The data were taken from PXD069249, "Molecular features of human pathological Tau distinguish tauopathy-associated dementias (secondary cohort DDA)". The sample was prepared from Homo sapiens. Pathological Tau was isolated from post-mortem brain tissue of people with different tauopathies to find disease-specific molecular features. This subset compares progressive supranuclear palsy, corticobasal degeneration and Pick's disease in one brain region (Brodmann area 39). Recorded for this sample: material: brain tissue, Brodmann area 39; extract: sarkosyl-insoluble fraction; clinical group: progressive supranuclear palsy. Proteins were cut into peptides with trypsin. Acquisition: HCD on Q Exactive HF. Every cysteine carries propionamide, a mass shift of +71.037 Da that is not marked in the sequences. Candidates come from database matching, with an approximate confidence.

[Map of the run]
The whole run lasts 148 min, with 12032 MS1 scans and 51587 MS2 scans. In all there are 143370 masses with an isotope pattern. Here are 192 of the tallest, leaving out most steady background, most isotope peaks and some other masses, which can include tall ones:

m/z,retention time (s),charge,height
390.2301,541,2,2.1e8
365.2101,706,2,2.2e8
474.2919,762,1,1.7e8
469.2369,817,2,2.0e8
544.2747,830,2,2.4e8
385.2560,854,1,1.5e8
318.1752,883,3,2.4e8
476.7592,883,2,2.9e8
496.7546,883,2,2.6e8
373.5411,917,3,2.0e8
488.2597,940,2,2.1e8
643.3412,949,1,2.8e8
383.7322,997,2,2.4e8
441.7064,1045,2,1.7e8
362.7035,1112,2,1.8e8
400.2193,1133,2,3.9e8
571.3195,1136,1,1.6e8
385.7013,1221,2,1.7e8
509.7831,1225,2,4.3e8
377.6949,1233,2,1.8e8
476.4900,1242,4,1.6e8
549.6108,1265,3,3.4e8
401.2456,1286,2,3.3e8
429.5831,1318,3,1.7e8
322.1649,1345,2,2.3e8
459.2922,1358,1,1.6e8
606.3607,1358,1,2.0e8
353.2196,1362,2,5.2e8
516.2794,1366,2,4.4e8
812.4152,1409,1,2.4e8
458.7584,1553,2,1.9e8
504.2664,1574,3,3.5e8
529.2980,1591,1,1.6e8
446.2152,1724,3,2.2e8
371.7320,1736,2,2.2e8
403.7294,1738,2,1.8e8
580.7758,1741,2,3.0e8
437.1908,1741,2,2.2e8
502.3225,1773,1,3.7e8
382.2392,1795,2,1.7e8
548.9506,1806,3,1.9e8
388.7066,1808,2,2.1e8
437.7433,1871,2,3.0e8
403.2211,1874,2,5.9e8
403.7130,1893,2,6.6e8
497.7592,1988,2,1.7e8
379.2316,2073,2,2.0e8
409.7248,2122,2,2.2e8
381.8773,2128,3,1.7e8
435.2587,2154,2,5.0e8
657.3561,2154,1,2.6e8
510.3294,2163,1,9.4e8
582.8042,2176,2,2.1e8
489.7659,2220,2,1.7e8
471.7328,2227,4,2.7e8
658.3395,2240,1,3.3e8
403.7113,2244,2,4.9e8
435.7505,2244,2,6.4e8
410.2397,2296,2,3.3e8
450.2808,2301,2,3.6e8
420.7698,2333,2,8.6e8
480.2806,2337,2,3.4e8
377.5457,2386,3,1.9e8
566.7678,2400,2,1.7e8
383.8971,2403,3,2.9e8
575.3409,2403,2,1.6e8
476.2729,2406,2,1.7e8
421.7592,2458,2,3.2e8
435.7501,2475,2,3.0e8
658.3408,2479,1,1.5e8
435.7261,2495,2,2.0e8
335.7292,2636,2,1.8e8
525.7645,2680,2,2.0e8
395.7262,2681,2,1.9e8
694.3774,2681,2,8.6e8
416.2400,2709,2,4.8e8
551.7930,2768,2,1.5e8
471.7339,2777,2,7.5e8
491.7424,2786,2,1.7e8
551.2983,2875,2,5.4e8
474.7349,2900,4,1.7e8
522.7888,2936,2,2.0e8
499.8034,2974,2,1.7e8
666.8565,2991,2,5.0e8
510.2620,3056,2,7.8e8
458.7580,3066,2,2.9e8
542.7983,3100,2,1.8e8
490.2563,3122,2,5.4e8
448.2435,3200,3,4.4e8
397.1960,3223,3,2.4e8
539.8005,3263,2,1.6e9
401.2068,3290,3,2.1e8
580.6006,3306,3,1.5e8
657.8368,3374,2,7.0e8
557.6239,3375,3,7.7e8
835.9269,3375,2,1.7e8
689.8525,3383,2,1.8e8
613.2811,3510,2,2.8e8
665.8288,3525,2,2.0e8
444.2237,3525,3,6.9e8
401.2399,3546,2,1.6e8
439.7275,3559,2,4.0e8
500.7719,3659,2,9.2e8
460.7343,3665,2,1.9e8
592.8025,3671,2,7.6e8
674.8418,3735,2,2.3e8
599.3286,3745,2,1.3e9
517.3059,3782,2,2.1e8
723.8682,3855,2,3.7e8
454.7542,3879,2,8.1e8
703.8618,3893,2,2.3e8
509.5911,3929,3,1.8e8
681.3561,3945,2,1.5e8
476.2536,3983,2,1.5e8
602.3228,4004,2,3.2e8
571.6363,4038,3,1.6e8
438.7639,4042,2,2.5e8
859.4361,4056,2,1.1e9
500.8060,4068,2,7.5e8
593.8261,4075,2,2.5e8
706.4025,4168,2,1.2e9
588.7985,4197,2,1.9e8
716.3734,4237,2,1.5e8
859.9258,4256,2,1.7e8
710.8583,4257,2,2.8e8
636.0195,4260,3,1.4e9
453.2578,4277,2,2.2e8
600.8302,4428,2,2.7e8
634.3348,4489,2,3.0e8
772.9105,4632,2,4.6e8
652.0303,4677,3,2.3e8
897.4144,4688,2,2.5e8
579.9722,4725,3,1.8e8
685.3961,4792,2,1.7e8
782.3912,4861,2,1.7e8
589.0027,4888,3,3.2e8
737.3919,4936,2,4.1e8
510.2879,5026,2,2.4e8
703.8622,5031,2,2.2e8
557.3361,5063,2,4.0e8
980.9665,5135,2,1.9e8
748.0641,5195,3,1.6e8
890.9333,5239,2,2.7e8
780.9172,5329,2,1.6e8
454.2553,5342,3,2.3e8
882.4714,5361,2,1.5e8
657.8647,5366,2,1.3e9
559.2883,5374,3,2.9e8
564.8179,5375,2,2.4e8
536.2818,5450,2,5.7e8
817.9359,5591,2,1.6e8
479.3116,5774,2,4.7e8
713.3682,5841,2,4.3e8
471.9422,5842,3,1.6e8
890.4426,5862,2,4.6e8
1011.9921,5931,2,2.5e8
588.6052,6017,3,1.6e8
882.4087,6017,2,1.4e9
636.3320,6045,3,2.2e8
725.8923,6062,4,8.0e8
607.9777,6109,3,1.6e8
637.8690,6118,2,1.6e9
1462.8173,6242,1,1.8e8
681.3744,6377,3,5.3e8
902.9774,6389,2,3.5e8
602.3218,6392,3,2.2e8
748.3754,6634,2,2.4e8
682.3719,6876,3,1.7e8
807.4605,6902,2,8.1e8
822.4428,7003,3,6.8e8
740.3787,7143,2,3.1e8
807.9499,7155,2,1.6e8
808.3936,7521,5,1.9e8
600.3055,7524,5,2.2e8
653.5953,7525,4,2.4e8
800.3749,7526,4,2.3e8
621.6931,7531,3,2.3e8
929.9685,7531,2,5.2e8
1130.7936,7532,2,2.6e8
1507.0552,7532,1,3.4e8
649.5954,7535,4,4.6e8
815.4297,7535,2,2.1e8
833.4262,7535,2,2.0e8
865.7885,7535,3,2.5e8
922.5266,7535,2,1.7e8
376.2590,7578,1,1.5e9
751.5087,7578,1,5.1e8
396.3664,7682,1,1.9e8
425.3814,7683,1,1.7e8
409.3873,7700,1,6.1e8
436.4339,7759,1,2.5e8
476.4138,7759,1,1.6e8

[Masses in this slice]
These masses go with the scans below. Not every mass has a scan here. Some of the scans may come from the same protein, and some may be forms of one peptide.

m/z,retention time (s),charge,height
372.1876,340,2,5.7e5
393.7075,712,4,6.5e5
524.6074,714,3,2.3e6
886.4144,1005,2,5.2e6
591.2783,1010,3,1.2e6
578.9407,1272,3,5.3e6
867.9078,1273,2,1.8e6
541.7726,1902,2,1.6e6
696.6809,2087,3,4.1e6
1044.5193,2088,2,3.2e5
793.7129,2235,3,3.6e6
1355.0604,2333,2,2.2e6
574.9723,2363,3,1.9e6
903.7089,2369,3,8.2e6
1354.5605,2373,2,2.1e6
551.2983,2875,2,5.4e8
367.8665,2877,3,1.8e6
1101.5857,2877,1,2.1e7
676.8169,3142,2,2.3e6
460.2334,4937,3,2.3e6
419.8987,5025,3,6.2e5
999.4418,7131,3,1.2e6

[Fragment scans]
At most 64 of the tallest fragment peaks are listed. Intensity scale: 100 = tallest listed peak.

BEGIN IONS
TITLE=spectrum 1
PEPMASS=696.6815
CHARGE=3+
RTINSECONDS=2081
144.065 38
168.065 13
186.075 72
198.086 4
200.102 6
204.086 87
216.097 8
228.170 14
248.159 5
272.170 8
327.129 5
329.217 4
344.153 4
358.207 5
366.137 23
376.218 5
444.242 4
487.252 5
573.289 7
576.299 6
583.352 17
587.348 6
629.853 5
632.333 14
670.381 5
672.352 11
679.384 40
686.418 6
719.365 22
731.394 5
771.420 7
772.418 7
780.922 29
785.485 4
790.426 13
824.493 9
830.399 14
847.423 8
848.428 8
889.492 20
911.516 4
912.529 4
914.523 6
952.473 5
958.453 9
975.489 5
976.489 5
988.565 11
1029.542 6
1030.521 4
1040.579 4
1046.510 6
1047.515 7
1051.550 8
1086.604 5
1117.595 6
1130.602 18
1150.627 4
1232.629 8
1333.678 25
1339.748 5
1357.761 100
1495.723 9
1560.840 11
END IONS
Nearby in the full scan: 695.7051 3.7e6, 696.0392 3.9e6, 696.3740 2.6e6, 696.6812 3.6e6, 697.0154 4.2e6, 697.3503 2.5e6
Marked peaks:
ion	m/z
HexNAc fragment oxonium	144.065
HexNAc-2H2O oxonium	168.065
HexNAc-H2O oxonium	186.075
HexNAc oxonium	204.086
b2	228.170
y2	272.170
b3	329.217
HexHexNAc oxonium	366.137
b4	444.242
b5	573.289
y5	587.348
y11(2+)	629.853
b6	672.352
Y0(2+)	679.384
y6	686.418
b7	771.420
Y1(2+)	780.922
y7	785.485
y8	914.523
y9	1029.542
b10	1086.604
y10	1130.602
Y0	1357.761
Y1	1560.840
Plausible peptides:
#1 VKTDEVVTLTPR and O-linked sugar of composition HexNAc2Hex2 (+730.264 Da), position not fixed by the fragments - 0.90
Source protein: Versican core protein (VCAN, P13611)

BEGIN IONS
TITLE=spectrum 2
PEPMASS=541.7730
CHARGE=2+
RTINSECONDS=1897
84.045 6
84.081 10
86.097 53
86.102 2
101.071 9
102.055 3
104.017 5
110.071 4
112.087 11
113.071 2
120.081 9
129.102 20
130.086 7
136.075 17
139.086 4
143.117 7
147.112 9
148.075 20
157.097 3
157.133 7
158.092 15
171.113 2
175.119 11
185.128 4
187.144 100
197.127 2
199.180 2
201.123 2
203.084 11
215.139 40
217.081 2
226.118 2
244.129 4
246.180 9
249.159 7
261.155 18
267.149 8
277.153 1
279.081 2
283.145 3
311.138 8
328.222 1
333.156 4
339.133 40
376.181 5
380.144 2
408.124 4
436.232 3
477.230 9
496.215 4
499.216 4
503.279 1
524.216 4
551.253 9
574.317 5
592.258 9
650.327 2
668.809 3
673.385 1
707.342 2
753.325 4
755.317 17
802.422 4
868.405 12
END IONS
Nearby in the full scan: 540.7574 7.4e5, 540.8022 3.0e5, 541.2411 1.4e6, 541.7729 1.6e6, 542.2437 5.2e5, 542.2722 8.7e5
Marked peaks:
ion	m/z
Imm-K-17	84.081
Imm-L/I	86.097
y1-18	129.102
y1-17	130.086
Imm-Y	136.075
y1	147.112
a2	187.144
b2-18	197.127
b2	215.139
internal-DT	217.081
y2-17	244.129
internal-IY-28	249.159
y2	261.155
internal-IY	277.153
b3	328.222
y3	376.181
internal-YDT	380.144
y4	477.230
y5	592.258
y6	755.317
y7	868.405
Plausible peptides:
#1 TLIYDTS(+27.99)NK - 0.90
Source protein: Immunoglobulin lambda variable 7-46 (IGLV7-46, A0A075B6I9)

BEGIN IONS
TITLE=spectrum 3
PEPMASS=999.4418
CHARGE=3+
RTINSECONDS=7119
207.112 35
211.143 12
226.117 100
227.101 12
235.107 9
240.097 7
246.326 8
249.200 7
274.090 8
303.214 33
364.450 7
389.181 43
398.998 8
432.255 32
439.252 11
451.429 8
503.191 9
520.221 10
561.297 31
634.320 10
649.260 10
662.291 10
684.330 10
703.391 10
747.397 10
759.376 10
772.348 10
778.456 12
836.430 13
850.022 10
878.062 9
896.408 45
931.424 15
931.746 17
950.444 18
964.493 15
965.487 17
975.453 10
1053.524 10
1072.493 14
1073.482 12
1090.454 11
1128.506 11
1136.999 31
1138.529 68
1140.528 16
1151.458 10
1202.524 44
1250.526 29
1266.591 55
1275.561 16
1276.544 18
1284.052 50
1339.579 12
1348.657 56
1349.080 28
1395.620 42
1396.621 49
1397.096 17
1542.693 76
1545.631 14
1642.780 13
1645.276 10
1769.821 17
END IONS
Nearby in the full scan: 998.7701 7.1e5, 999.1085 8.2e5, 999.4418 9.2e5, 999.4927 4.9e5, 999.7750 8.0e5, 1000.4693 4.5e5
Marked peaks:
ion	m/z
internal-PQ	226.117
y2	303.214
internal-PQY	389.181
y3	432.255
internal-NMEQ	503.191
internal-PQYM	520.221
y4	561.297
internal-PQYME	649.260
y6	836.430
y7	964.493
y7 13C	965.487
y16(2+)	1072.493
y17(2+)	1136.999
y8	1138.529
y18(2+)	1202.524
y9	1266.591
y19(2+)	1284.052
y20-17(2+)	1339.579
y10	1395.620
y21(2+)	1396.621
y11	1542.693
y13	1769.821
Plausible peptides:
#1 TTPQYMENMEQVFEQCQQFEEKR picked at isotope +2 - 0.98
Source protein: Protein kinase C and casein kinase substrate in neurons protein 1 (PACSIN1, Q9BY11)

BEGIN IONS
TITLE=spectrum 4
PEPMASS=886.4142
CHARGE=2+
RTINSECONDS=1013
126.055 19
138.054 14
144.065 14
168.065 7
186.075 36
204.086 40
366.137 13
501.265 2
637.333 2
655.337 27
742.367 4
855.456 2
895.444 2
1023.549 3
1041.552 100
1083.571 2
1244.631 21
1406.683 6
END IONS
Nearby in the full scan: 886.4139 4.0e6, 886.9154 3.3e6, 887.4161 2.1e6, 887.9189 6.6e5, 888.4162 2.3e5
Marked peaks:
ion	m/z
HexNAc fragment oxonium	138.054
HexNAc fragment oxonium	144.065
HexNAc-2H2O oxonium	168.065
HexNAc-H2O oxonium	186.075
HexNAc oxonium	204.086
HexHexNAc oxonium	366.137
y4	501.265
y6-18	637.333
y6	655.337
y7	742.367
y8	855.456
b9	895.444
Y0	1041.552
Y1	1244.631
Plausible peptides:
#1 VSLSPGPEQK with O-linked sugar of composition HexNAc2Hex2 (+730.264 Da) (unlocalised) - 0.90
Source protein: Versican core protein (VCAN, P13611)

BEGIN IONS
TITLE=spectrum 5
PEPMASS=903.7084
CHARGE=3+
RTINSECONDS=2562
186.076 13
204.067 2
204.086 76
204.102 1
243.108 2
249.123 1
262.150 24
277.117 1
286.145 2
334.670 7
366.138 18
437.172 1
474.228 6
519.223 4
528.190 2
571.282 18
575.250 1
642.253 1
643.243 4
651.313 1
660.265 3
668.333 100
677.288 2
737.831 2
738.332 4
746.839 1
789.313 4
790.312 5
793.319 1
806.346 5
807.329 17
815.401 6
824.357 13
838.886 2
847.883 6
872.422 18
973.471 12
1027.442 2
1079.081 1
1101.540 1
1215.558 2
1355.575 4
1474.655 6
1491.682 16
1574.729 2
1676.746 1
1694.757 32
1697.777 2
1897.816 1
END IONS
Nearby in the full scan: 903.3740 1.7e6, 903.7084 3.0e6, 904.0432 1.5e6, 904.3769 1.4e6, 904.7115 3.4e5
Marked peaks:
ion	m/z
HexNAc-H2O oxonium	186.076
HexNAc oxonium	204.086
internal-NQ	243.108
a2	249.123
y2	262.150
b2	277.117
y5(2+)	286.145
y6(2+)	334.670
HexHexNAc oxonium	366.138
y4	474.228
b4	519.223
Hex2HexNAc oxonium	528.190
y5	571.282
y6-17	651.313
b6-17	660.265
y6	668.333
b6	677.288
b7-18	806.346
b7-17	807.329
y7	815.401
b7	824.357
Y1(2+)	847.883
y8	872.422
y9	973.471
y10	1101.540
y11	1215.558
Y0	1491.682
Y1	1694.757
Plausible peptides:
#1 FEN(+1216.42)QTGFPPPDSR picked at isotope +1 - 0.90
Source protein: Versican core protein (VCAN, P13611)

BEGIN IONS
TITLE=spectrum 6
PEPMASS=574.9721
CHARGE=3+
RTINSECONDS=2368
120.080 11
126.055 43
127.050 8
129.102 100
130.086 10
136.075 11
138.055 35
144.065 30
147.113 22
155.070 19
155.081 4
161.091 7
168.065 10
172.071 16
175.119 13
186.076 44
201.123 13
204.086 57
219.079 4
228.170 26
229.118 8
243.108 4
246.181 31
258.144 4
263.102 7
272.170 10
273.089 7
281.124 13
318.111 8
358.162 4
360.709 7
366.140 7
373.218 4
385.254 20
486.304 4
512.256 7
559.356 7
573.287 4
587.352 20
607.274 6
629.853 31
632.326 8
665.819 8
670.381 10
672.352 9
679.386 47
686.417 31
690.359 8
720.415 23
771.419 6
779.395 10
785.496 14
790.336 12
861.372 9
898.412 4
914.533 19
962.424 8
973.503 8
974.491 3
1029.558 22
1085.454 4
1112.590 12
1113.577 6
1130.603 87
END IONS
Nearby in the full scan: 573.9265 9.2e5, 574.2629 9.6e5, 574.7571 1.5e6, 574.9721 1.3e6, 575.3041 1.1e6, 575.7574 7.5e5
Marked peaks:
ion	m/z
HexNAc fragment oxonium	138.055
HexNAc fragment oxonium	144.065
HexNAc-2H2O oxonium	168.065
y1	175.119
HexNAc-H2O oxonium	186.076
internal-VT	201.123
HexNAc oxonium	204.086
b2	228.170
internal-EV	229.118
y2	272.170
HexHexNAc oxonium	366.140
y3	373.218
y4	486.304
b5	573.287
y5	587.352
y11(2+)	629.853
b6	672.352
Y0(2+)	679.386
y6	686.417
b7	771.419
y7	785.496
y8	914.533
y9	1029.558
y10-18	1112.590
y10-17	1113.577
y10	1130.603
Plausible peptides:
#1 VKTDEVVTLTPR + O-linked sugar of composition HexNAc1Hex1 (+365.132 Da) (site open) - 0.90
Source protein: Versican core protein (VCAN, P13611)

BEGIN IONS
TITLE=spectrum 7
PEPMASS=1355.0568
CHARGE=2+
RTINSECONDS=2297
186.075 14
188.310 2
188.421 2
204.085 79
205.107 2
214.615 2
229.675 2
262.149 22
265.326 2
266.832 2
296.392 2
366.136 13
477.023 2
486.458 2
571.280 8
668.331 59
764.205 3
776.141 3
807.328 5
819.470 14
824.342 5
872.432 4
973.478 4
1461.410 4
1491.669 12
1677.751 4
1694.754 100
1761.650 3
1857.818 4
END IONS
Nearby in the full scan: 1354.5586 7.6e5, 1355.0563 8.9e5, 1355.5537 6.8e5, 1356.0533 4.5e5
Marked peaks:
ion	m/z
HexNAc-H2O oxonium	186.075
HexNAc oxonium	204.085
y2	262.149
HexHexNAc oxonium	366.136
y5	571.280
y6	668.331
b7-17	807.328
b7	824.342
y8	872.432
y9	973.478
Y0	1491.669
Y1	1694.754
Plausible peptides:
#1 FEN(+1216.42)QTGFPPPDSR picked at isotope +1 - 0.90
Source protein: Versican core protein (VCAN, P13611)

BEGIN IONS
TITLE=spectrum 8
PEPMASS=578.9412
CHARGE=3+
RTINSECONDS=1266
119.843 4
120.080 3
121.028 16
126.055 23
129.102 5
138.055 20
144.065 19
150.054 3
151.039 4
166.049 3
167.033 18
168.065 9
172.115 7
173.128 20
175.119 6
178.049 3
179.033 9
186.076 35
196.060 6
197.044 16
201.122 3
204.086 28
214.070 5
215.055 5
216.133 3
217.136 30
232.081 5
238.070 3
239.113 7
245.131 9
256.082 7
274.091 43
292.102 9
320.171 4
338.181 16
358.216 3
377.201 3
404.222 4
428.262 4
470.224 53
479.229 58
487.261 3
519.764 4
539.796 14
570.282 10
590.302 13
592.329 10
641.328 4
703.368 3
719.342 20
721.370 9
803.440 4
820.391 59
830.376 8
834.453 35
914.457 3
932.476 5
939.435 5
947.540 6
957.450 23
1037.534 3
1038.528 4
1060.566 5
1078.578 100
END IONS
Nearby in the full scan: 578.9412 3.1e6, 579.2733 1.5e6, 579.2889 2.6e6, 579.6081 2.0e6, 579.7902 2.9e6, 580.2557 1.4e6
Marked peaks:
ion	m/z
y1-18	129.102
HexNAc fragment oxonium	138.055
HexNAc fragment oxonium	144.065
HexNAc-2H2O oxonium	168.065
HexNAc-H2O oxonium	186.076
HexNAc oxonium	204.086
internal-SK	216.133
a2	217.136
b2	245.131
NeuAc-H2O oxonium	274.091
NeuAc oxonium	292.102
b3	358.216
y3	377.201
b4	487.261
Y0(2+)	539.796
y5	592.329
Y1(2+)	641.328
y6-18	703.368
y6	721.370
b7	803.440
y7	834.453
b8-18	914.457
b8	932.476
y8	947.540
Y0	1078.578
Plausible peptides:
#1 MILESKTEK + O-linked sugar of composition HexNAc1Hex1NeuAc1 (+656.228 Da) (site open) - 0.90
Source protein: Versican core protein (VCAN, P13611)

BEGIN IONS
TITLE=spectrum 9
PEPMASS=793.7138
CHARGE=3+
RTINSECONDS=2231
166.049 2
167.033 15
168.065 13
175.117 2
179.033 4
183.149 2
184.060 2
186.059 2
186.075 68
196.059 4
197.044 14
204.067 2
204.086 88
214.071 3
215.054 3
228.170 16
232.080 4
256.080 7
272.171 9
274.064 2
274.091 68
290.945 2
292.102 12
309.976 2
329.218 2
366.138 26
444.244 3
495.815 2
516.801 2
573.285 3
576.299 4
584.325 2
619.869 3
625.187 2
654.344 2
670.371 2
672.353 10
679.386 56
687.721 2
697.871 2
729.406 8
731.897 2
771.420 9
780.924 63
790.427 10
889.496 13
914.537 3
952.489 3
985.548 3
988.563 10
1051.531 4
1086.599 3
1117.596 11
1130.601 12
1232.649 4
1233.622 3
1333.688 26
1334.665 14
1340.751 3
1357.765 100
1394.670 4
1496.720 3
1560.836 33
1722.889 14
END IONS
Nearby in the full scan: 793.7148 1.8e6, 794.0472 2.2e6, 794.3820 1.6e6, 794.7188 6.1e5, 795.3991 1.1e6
Marked peaks:
ion	m/z
HexNAc-2H2O oxonium	168.065
y1	175.117
HexNAc-H2O oxonium	186.075
HexNAc oxonium	204.086
b2	228.170
y2	272.171
NeuAc-H2O oxonium	274.091
NeuAc oxonium	292.102
b3	329.218
HexHexNAc oxonium	366.138
b4	444.244
b5	573.285
b6-18	654.344
b6	672.353
Y0(2+)	679.386
b7	771.420
Y1(2+)	780.924
b9	985.548
b10	1086.599
y10	1130.601
Y0	1357.765
Y1	1560.836
Plausible peptides:
#1 VKTDEVVTLTPR with O-linked sugar of composition HexNAc2Hex2NeuAc1 (+1021.360 Da) (unlocalised) - 0.90
Source protein: Versican core protein (VCAN, P13611)

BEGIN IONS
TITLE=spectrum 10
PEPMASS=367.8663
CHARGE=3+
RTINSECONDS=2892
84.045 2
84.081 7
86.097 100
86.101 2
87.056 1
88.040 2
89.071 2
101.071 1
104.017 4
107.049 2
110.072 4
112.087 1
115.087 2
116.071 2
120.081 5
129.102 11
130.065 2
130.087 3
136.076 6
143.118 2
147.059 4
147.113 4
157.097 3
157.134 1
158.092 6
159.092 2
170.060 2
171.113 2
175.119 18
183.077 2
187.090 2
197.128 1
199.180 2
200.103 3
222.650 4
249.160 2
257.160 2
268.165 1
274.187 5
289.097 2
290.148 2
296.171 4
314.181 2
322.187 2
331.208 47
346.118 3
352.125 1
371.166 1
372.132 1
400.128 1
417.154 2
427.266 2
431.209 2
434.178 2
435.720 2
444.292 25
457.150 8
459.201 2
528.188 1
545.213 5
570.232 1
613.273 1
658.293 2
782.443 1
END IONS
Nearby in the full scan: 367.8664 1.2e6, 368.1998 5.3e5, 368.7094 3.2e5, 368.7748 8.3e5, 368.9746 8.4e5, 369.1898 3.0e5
Marked peaks:
ion	m/z
Imm-Q-17	84.045
Imm-L/I	86.097
Imm-Q	101.071
Imm-R-17	112.087
internal-GV-28	129.102
internal-GL-28	143.118
internal-GV	157.097
y1-17	158.092
internal-GL	171.113
y1	175.119
b2-17	183.077
b2	200.103
y4(2+)	222.650
y2-17	257.160
y2	274.187
internal-CGG	289.097
y3-17	314.181
y3	331.208
internal-CGGG	346.118
internal-QCGG	417.154
y4-17	427.266
y4	444.292
b6-17	528.188
b6	545.213
b7	658.293
Plausible peptides:
#1 AQCGGGLLGVR - 0.99
Source protein: Versican core protein (VCAN, P13611)

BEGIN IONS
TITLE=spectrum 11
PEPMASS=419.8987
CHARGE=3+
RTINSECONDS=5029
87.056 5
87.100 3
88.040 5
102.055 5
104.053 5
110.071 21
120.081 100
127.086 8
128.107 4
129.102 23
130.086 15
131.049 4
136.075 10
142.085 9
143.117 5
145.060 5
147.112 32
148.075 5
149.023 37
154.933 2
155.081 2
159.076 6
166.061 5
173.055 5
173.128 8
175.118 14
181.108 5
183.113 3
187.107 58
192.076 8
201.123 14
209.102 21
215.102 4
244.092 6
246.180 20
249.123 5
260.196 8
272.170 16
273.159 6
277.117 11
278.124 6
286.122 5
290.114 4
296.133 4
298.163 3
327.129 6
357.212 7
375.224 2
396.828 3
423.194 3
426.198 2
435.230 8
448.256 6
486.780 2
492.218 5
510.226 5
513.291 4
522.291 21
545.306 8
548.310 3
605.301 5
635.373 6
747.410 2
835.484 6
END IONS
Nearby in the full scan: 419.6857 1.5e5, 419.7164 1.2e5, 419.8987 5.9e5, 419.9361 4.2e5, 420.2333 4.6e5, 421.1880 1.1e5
Marked peaks:
ion	m/z
a1	88.040
Imm-E	102.055
Imm-H	110.071
Imm-F	120.081
y1-18	129.102
y1-17	130.086
y1	147.112
internal-SI-28	173.128
internal-AH-28	181.108
internal-SI-18	183.113
a2	187.107
internal-SI	201.123
internal-AH	209.102
b2	215.102
y2	246.180
internal-FE-28	249.123
internal-FE	277.117
internal-AHS-18	278.124
internal-AHS	296.133
y3-18	357.212
y3	375.224
b4	423.194
y8(2+)	486.780
b5-18	492.218
b5	510.226
y9-18(2+)	513.291
y4	522.291
b6-18	605.301
y5	635.373
y7	835.484
Plausible peptides:
#1 DVAHSIIFEVK - 0.99
Source protein: Ubiquitin-like modifier-activating enzyme ATG7 (ATG7, O95352)

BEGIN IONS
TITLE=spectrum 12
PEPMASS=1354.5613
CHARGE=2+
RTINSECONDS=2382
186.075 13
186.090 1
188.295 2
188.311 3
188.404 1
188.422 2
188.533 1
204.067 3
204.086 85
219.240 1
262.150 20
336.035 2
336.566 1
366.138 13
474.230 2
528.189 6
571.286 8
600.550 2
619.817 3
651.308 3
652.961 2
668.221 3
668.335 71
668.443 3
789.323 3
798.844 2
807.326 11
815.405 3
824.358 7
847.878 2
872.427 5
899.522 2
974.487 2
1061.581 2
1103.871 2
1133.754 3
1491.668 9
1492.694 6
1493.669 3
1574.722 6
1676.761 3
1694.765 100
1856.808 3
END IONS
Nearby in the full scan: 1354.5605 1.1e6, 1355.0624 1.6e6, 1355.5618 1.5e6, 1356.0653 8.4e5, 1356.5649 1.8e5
Marked peaks: no ion series assigned
Plausible peptides: unknown

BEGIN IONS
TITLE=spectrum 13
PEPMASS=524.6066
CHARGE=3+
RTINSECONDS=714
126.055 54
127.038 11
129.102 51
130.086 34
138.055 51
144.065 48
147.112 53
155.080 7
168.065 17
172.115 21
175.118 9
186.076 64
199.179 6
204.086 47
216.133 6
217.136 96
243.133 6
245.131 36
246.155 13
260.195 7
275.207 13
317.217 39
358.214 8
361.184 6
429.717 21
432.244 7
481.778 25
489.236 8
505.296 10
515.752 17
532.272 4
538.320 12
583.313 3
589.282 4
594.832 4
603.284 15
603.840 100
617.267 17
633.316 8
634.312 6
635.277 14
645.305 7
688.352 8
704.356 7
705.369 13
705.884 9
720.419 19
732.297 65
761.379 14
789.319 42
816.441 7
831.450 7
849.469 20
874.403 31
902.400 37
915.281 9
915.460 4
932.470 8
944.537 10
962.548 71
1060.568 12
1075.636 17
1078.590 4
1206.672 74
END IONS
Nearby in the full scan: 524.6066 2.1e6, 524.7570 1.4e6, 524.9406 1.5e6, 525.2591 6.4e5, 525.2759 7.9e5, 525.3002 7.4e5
Marked peaks:
ion	m/z
y1-18	129.102
y1-17	130.086
HexNAc fragment oxonium	138.055
HexNAc fragment oxonium	144.065
y1	147.112
HexNAc-2H2O oxonium	168.065
HexNAc-H2O oxonium	186.076
HexNAc oxonium	204.086
internal-SK	216.133
a2	217.136
internal-LE	243.133
b2	245.131
y2	275.207
b3	358.214
y8(2+)	481.778
y4	505.296
y9(2+)	538.320
Y0(2+)	603.840
y6	720.419
y7-18	831.450
y7	849.469
b8	932.470
y8-18	944.537
y8	962.548
b9	1060.568
y9	1075.636
Y0	1206.672
Plausible peptides:
#1 MILESKTEKK + O-linked sugar of composition HexNAc1Hex1 (+365.132 Da) (site open) - 0.90
Source protein: Versican core protein (VCAN, P13611)

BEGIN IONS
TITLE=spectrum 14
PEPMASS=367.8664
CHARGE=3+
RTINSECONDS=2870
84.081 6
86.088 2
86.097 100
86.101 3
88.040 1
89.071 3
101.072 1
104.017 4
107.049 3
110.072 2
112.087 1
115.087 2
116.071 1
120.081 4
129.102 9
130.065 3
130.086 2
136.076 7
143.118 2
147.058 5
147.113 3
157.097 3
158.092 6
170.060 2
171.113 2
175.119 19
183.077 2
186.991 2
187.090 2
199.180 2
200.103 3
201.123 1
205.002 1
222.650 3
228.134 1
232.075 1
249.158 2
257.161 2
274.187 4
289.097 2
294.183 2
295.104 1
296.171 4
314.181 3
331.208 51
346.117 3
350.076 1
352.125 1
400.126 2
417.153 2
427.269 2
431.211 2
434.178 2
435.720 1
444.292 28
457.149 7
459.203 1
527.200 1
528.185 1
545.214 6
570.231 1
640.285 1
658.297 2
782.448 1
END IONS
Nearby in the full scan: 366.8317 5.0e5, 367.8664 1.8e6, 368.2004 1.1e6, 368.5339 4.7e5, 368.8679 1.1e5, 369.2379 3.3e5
The same precursor as scan 10 and at about the same time. Shared peaks include scan 10's b2, b6, b7, y1, y2, y3, y4 and y4(2+).
Marked peaks:
ion	m/z
Imm-L/I	86.097
Imm-Q	101.072
Imm-R-17	112.087
internal-GV-28	129.102
internal-GL-28	143.118
internal-GV	157.097
y1-17	158.092
internal-GL	171.113
y1	175.119
b2-17	183.077
b2	200.103
y4(2+)	222.650
internal-GGL	228.134
internal-CG	232.075
y2-17	257.161
y2	274.187
internal-CGG	289.097
y3-17	314.181
y3	331.208
internal-CGGG	346.117
internal-QCGG	417.153
y4-17	427.269
y4	444.292
b6-18	527.200
b6-17	528.185
b6	545.214
b7-18	640.285
b7	658.297
Plausible peptides:
#1 AQCGGGLLGVR - 0.99
Source protein: Versican core protein (VCAN, P13611)

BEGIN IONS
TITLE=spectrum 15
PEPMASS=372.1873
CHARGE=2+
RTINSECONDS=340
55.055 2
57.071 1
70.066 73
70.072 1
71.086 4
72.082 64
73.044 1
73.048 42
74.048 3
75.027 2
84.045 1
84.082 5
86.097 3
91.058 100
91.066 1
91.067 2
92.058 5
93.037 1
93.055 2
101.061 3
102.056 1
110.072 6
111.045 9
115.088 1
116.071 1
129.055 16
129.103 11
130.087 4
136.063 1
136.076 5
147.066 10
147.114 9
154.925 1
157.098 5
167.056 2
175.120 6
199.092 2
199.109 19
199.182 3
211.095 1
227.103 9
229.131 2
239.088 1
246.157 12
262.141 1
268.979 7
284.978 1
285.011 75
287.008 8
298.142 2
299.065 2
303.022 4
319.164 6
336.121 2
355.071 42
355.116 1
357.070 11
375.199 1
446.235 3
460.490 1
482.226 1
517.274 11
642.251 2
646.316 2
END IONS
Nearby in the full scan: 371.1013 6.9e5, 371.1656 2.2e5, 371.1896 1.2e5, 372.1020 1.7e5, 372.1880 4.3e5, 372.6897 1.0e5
Marked peaks:
ion	m/z
Imm-P	70.066
Imm-E-18	84.045
Imm-E	102.056
y1	175.120
a2	199.109
b2	227.103
y2-17	229.131
y2	246.157
b3	298.142
y3	375.199
y4	446.235
y5	517.274
y6	646.316
Plausible peptides:
#1 PEAAEAR - 0.80
Source protein: Versican core protein (VCAN, P13611), if the peptide is right

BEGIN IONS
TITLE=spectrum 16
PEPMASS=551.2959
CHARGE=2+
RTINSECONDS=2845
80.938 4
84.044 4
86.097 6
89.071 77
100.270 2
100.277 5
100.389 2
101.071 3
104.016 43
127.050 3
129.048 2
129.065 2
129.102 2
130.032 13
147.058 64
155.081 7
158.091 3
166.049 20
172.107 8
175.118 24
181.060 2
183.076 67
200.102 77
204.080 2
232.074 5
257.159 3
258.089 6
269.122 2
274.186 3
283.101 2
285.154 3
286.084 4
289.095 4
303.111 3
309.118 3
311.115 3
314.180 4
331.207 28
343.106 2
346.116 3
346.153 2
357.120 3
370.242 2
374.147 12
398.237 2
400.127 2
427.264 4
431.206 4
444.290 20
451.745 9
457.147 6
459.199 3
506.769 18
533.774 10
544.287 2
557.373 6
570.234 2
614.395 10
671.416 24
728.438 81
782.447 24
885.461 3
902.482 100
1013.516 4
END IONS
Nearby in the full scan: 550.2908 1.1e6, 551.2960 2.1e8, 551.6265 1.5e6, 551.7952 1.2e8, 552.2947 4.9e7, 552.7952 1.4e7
The same neutral mass as scan 14, at another charge and at about the same time. Shared peaks include scan 14's b2, y1, y2, y3 and y4.
Marked peaks:
ion	m/z
Imm-Q-17	84.044
Imm-L/I	86.097
Imm-Q	101.071
y1-17	158.091
a2	172.107
y1	175.118
b2-17	183.076
b2	200.102
internal-CG-28	204.080
internal-CG	232.074
y2-17	257.159
y2	274.186
internal-GGGL	285.154
internal-CGG	289.095
internal-QC	303.111
y3-17	314.180
y3	331.207
internal-CGGG	346.116
a3	346.153
b3-17	357.120
b3	374.147
y4-17	427.264
y4	444.290
y9(2+)	451.745
y5	557.373
y6	614.395
y7	671.416
y8	728.438
y9-17	885.461
y9	902.482
y10-17	1013.516
Plausible peptides:
#1 AQCGGGLLGVR - 0.99
Source protein: Versican core protein (VCAN, P13611)

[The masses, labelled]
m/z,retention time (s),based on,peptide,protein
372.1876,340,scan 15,PEAAEAR (uncertain),"VCAN, if the peptide is right"
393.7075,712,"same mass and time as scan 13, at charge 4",MILESKTEKK + O-linked sugar of composition HexNAc1Hex1 (+365.132 Da) (site open),VCAN
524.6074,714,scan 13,"MILESKTEKK plus O-linked sugar of composition HexNAc1Hex1 (+365.132 Da), site not determined",VCAN
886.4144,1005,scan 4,VSLSPGPEQK with O-linked sugar of composition HexNAc2Hex2 (+730.264 Da); the site is not settled,VCAN
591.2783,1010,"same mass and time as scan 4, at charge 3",VSLSPGPEQK + O-linked sugar of composition HexNAc2Hex2 (+730.264 Da) (site open),VCAN
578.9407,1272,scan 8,MILESKTEK + O-linked sugar of composition HexNAc1Hex1NeuAc1 (+656.228 Da) (site open),VCAN
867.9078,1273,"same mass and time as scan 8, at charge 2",MILESKTEK + O-linked sugar of composition HexNAc1Hex1NeuAc1 (+656.228 Da) (site open),VCAN
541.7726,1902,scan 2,TLIYDTS(+27.99)NK,IGLV7-46
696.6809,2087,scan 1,VKTDEVVTLTPR with O-linked sugar of composition HexNAc2Hex2 (+730.264 Da); the site is not settled,VCAN
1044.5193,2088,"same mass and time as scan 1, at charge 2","VKTDEVVTLTPR plus O-linked sugar of composition HexNAc2Hex2 (+730.264 Da), site not determined",VCAN
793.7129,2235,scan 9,"VKTDEVVTLTPR plus O-linked sugar of composition HexNAc2Hex2NeuAc1 (+1021.360 Da), site not determined",VCAN
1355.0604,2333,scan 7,FEN(+1216.42)QTGFPPPDSR picked at isotope +1,VCAN
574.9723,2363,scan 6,"VKTDEVVTLTPR plus O-linked sugar of composition HexNAc1Hex1 (+365.132 Da), site not determined",VCAN
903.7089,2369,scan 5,FEN(+1216.42)QTGFPPPDSR picked at isotope +1,VCAN
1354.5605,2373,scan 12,unknown,-
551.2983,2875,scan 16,AQCGGGLLGVR,VCAN
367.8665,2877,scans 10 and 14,AQCGGGLLGVR,VCAN
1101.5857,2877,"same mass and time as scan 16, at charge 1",AQCGGGLLGVR,VCAN
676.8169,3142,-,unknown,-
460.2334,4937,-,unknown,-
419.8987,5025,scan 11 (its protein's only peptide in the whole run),DVAHSIIFEVK,ATG7 (rests on one peptide)
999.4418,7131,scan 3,TTPQYMENMEQVFEQCQQFEEKR picked at isotope +2,PACSIN1

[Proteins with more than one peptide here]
- Scans 1, 4, 5, 6, 7, 8, 9, 10, 13, 14 and 16: 6 peptides of Versican core protein (VCAN, P13611). These scans cover residues 313-323, 328-340, 525-534, 1114-1125 and 1130-1139 of its 3396 residues. Scan 15 may belong here too.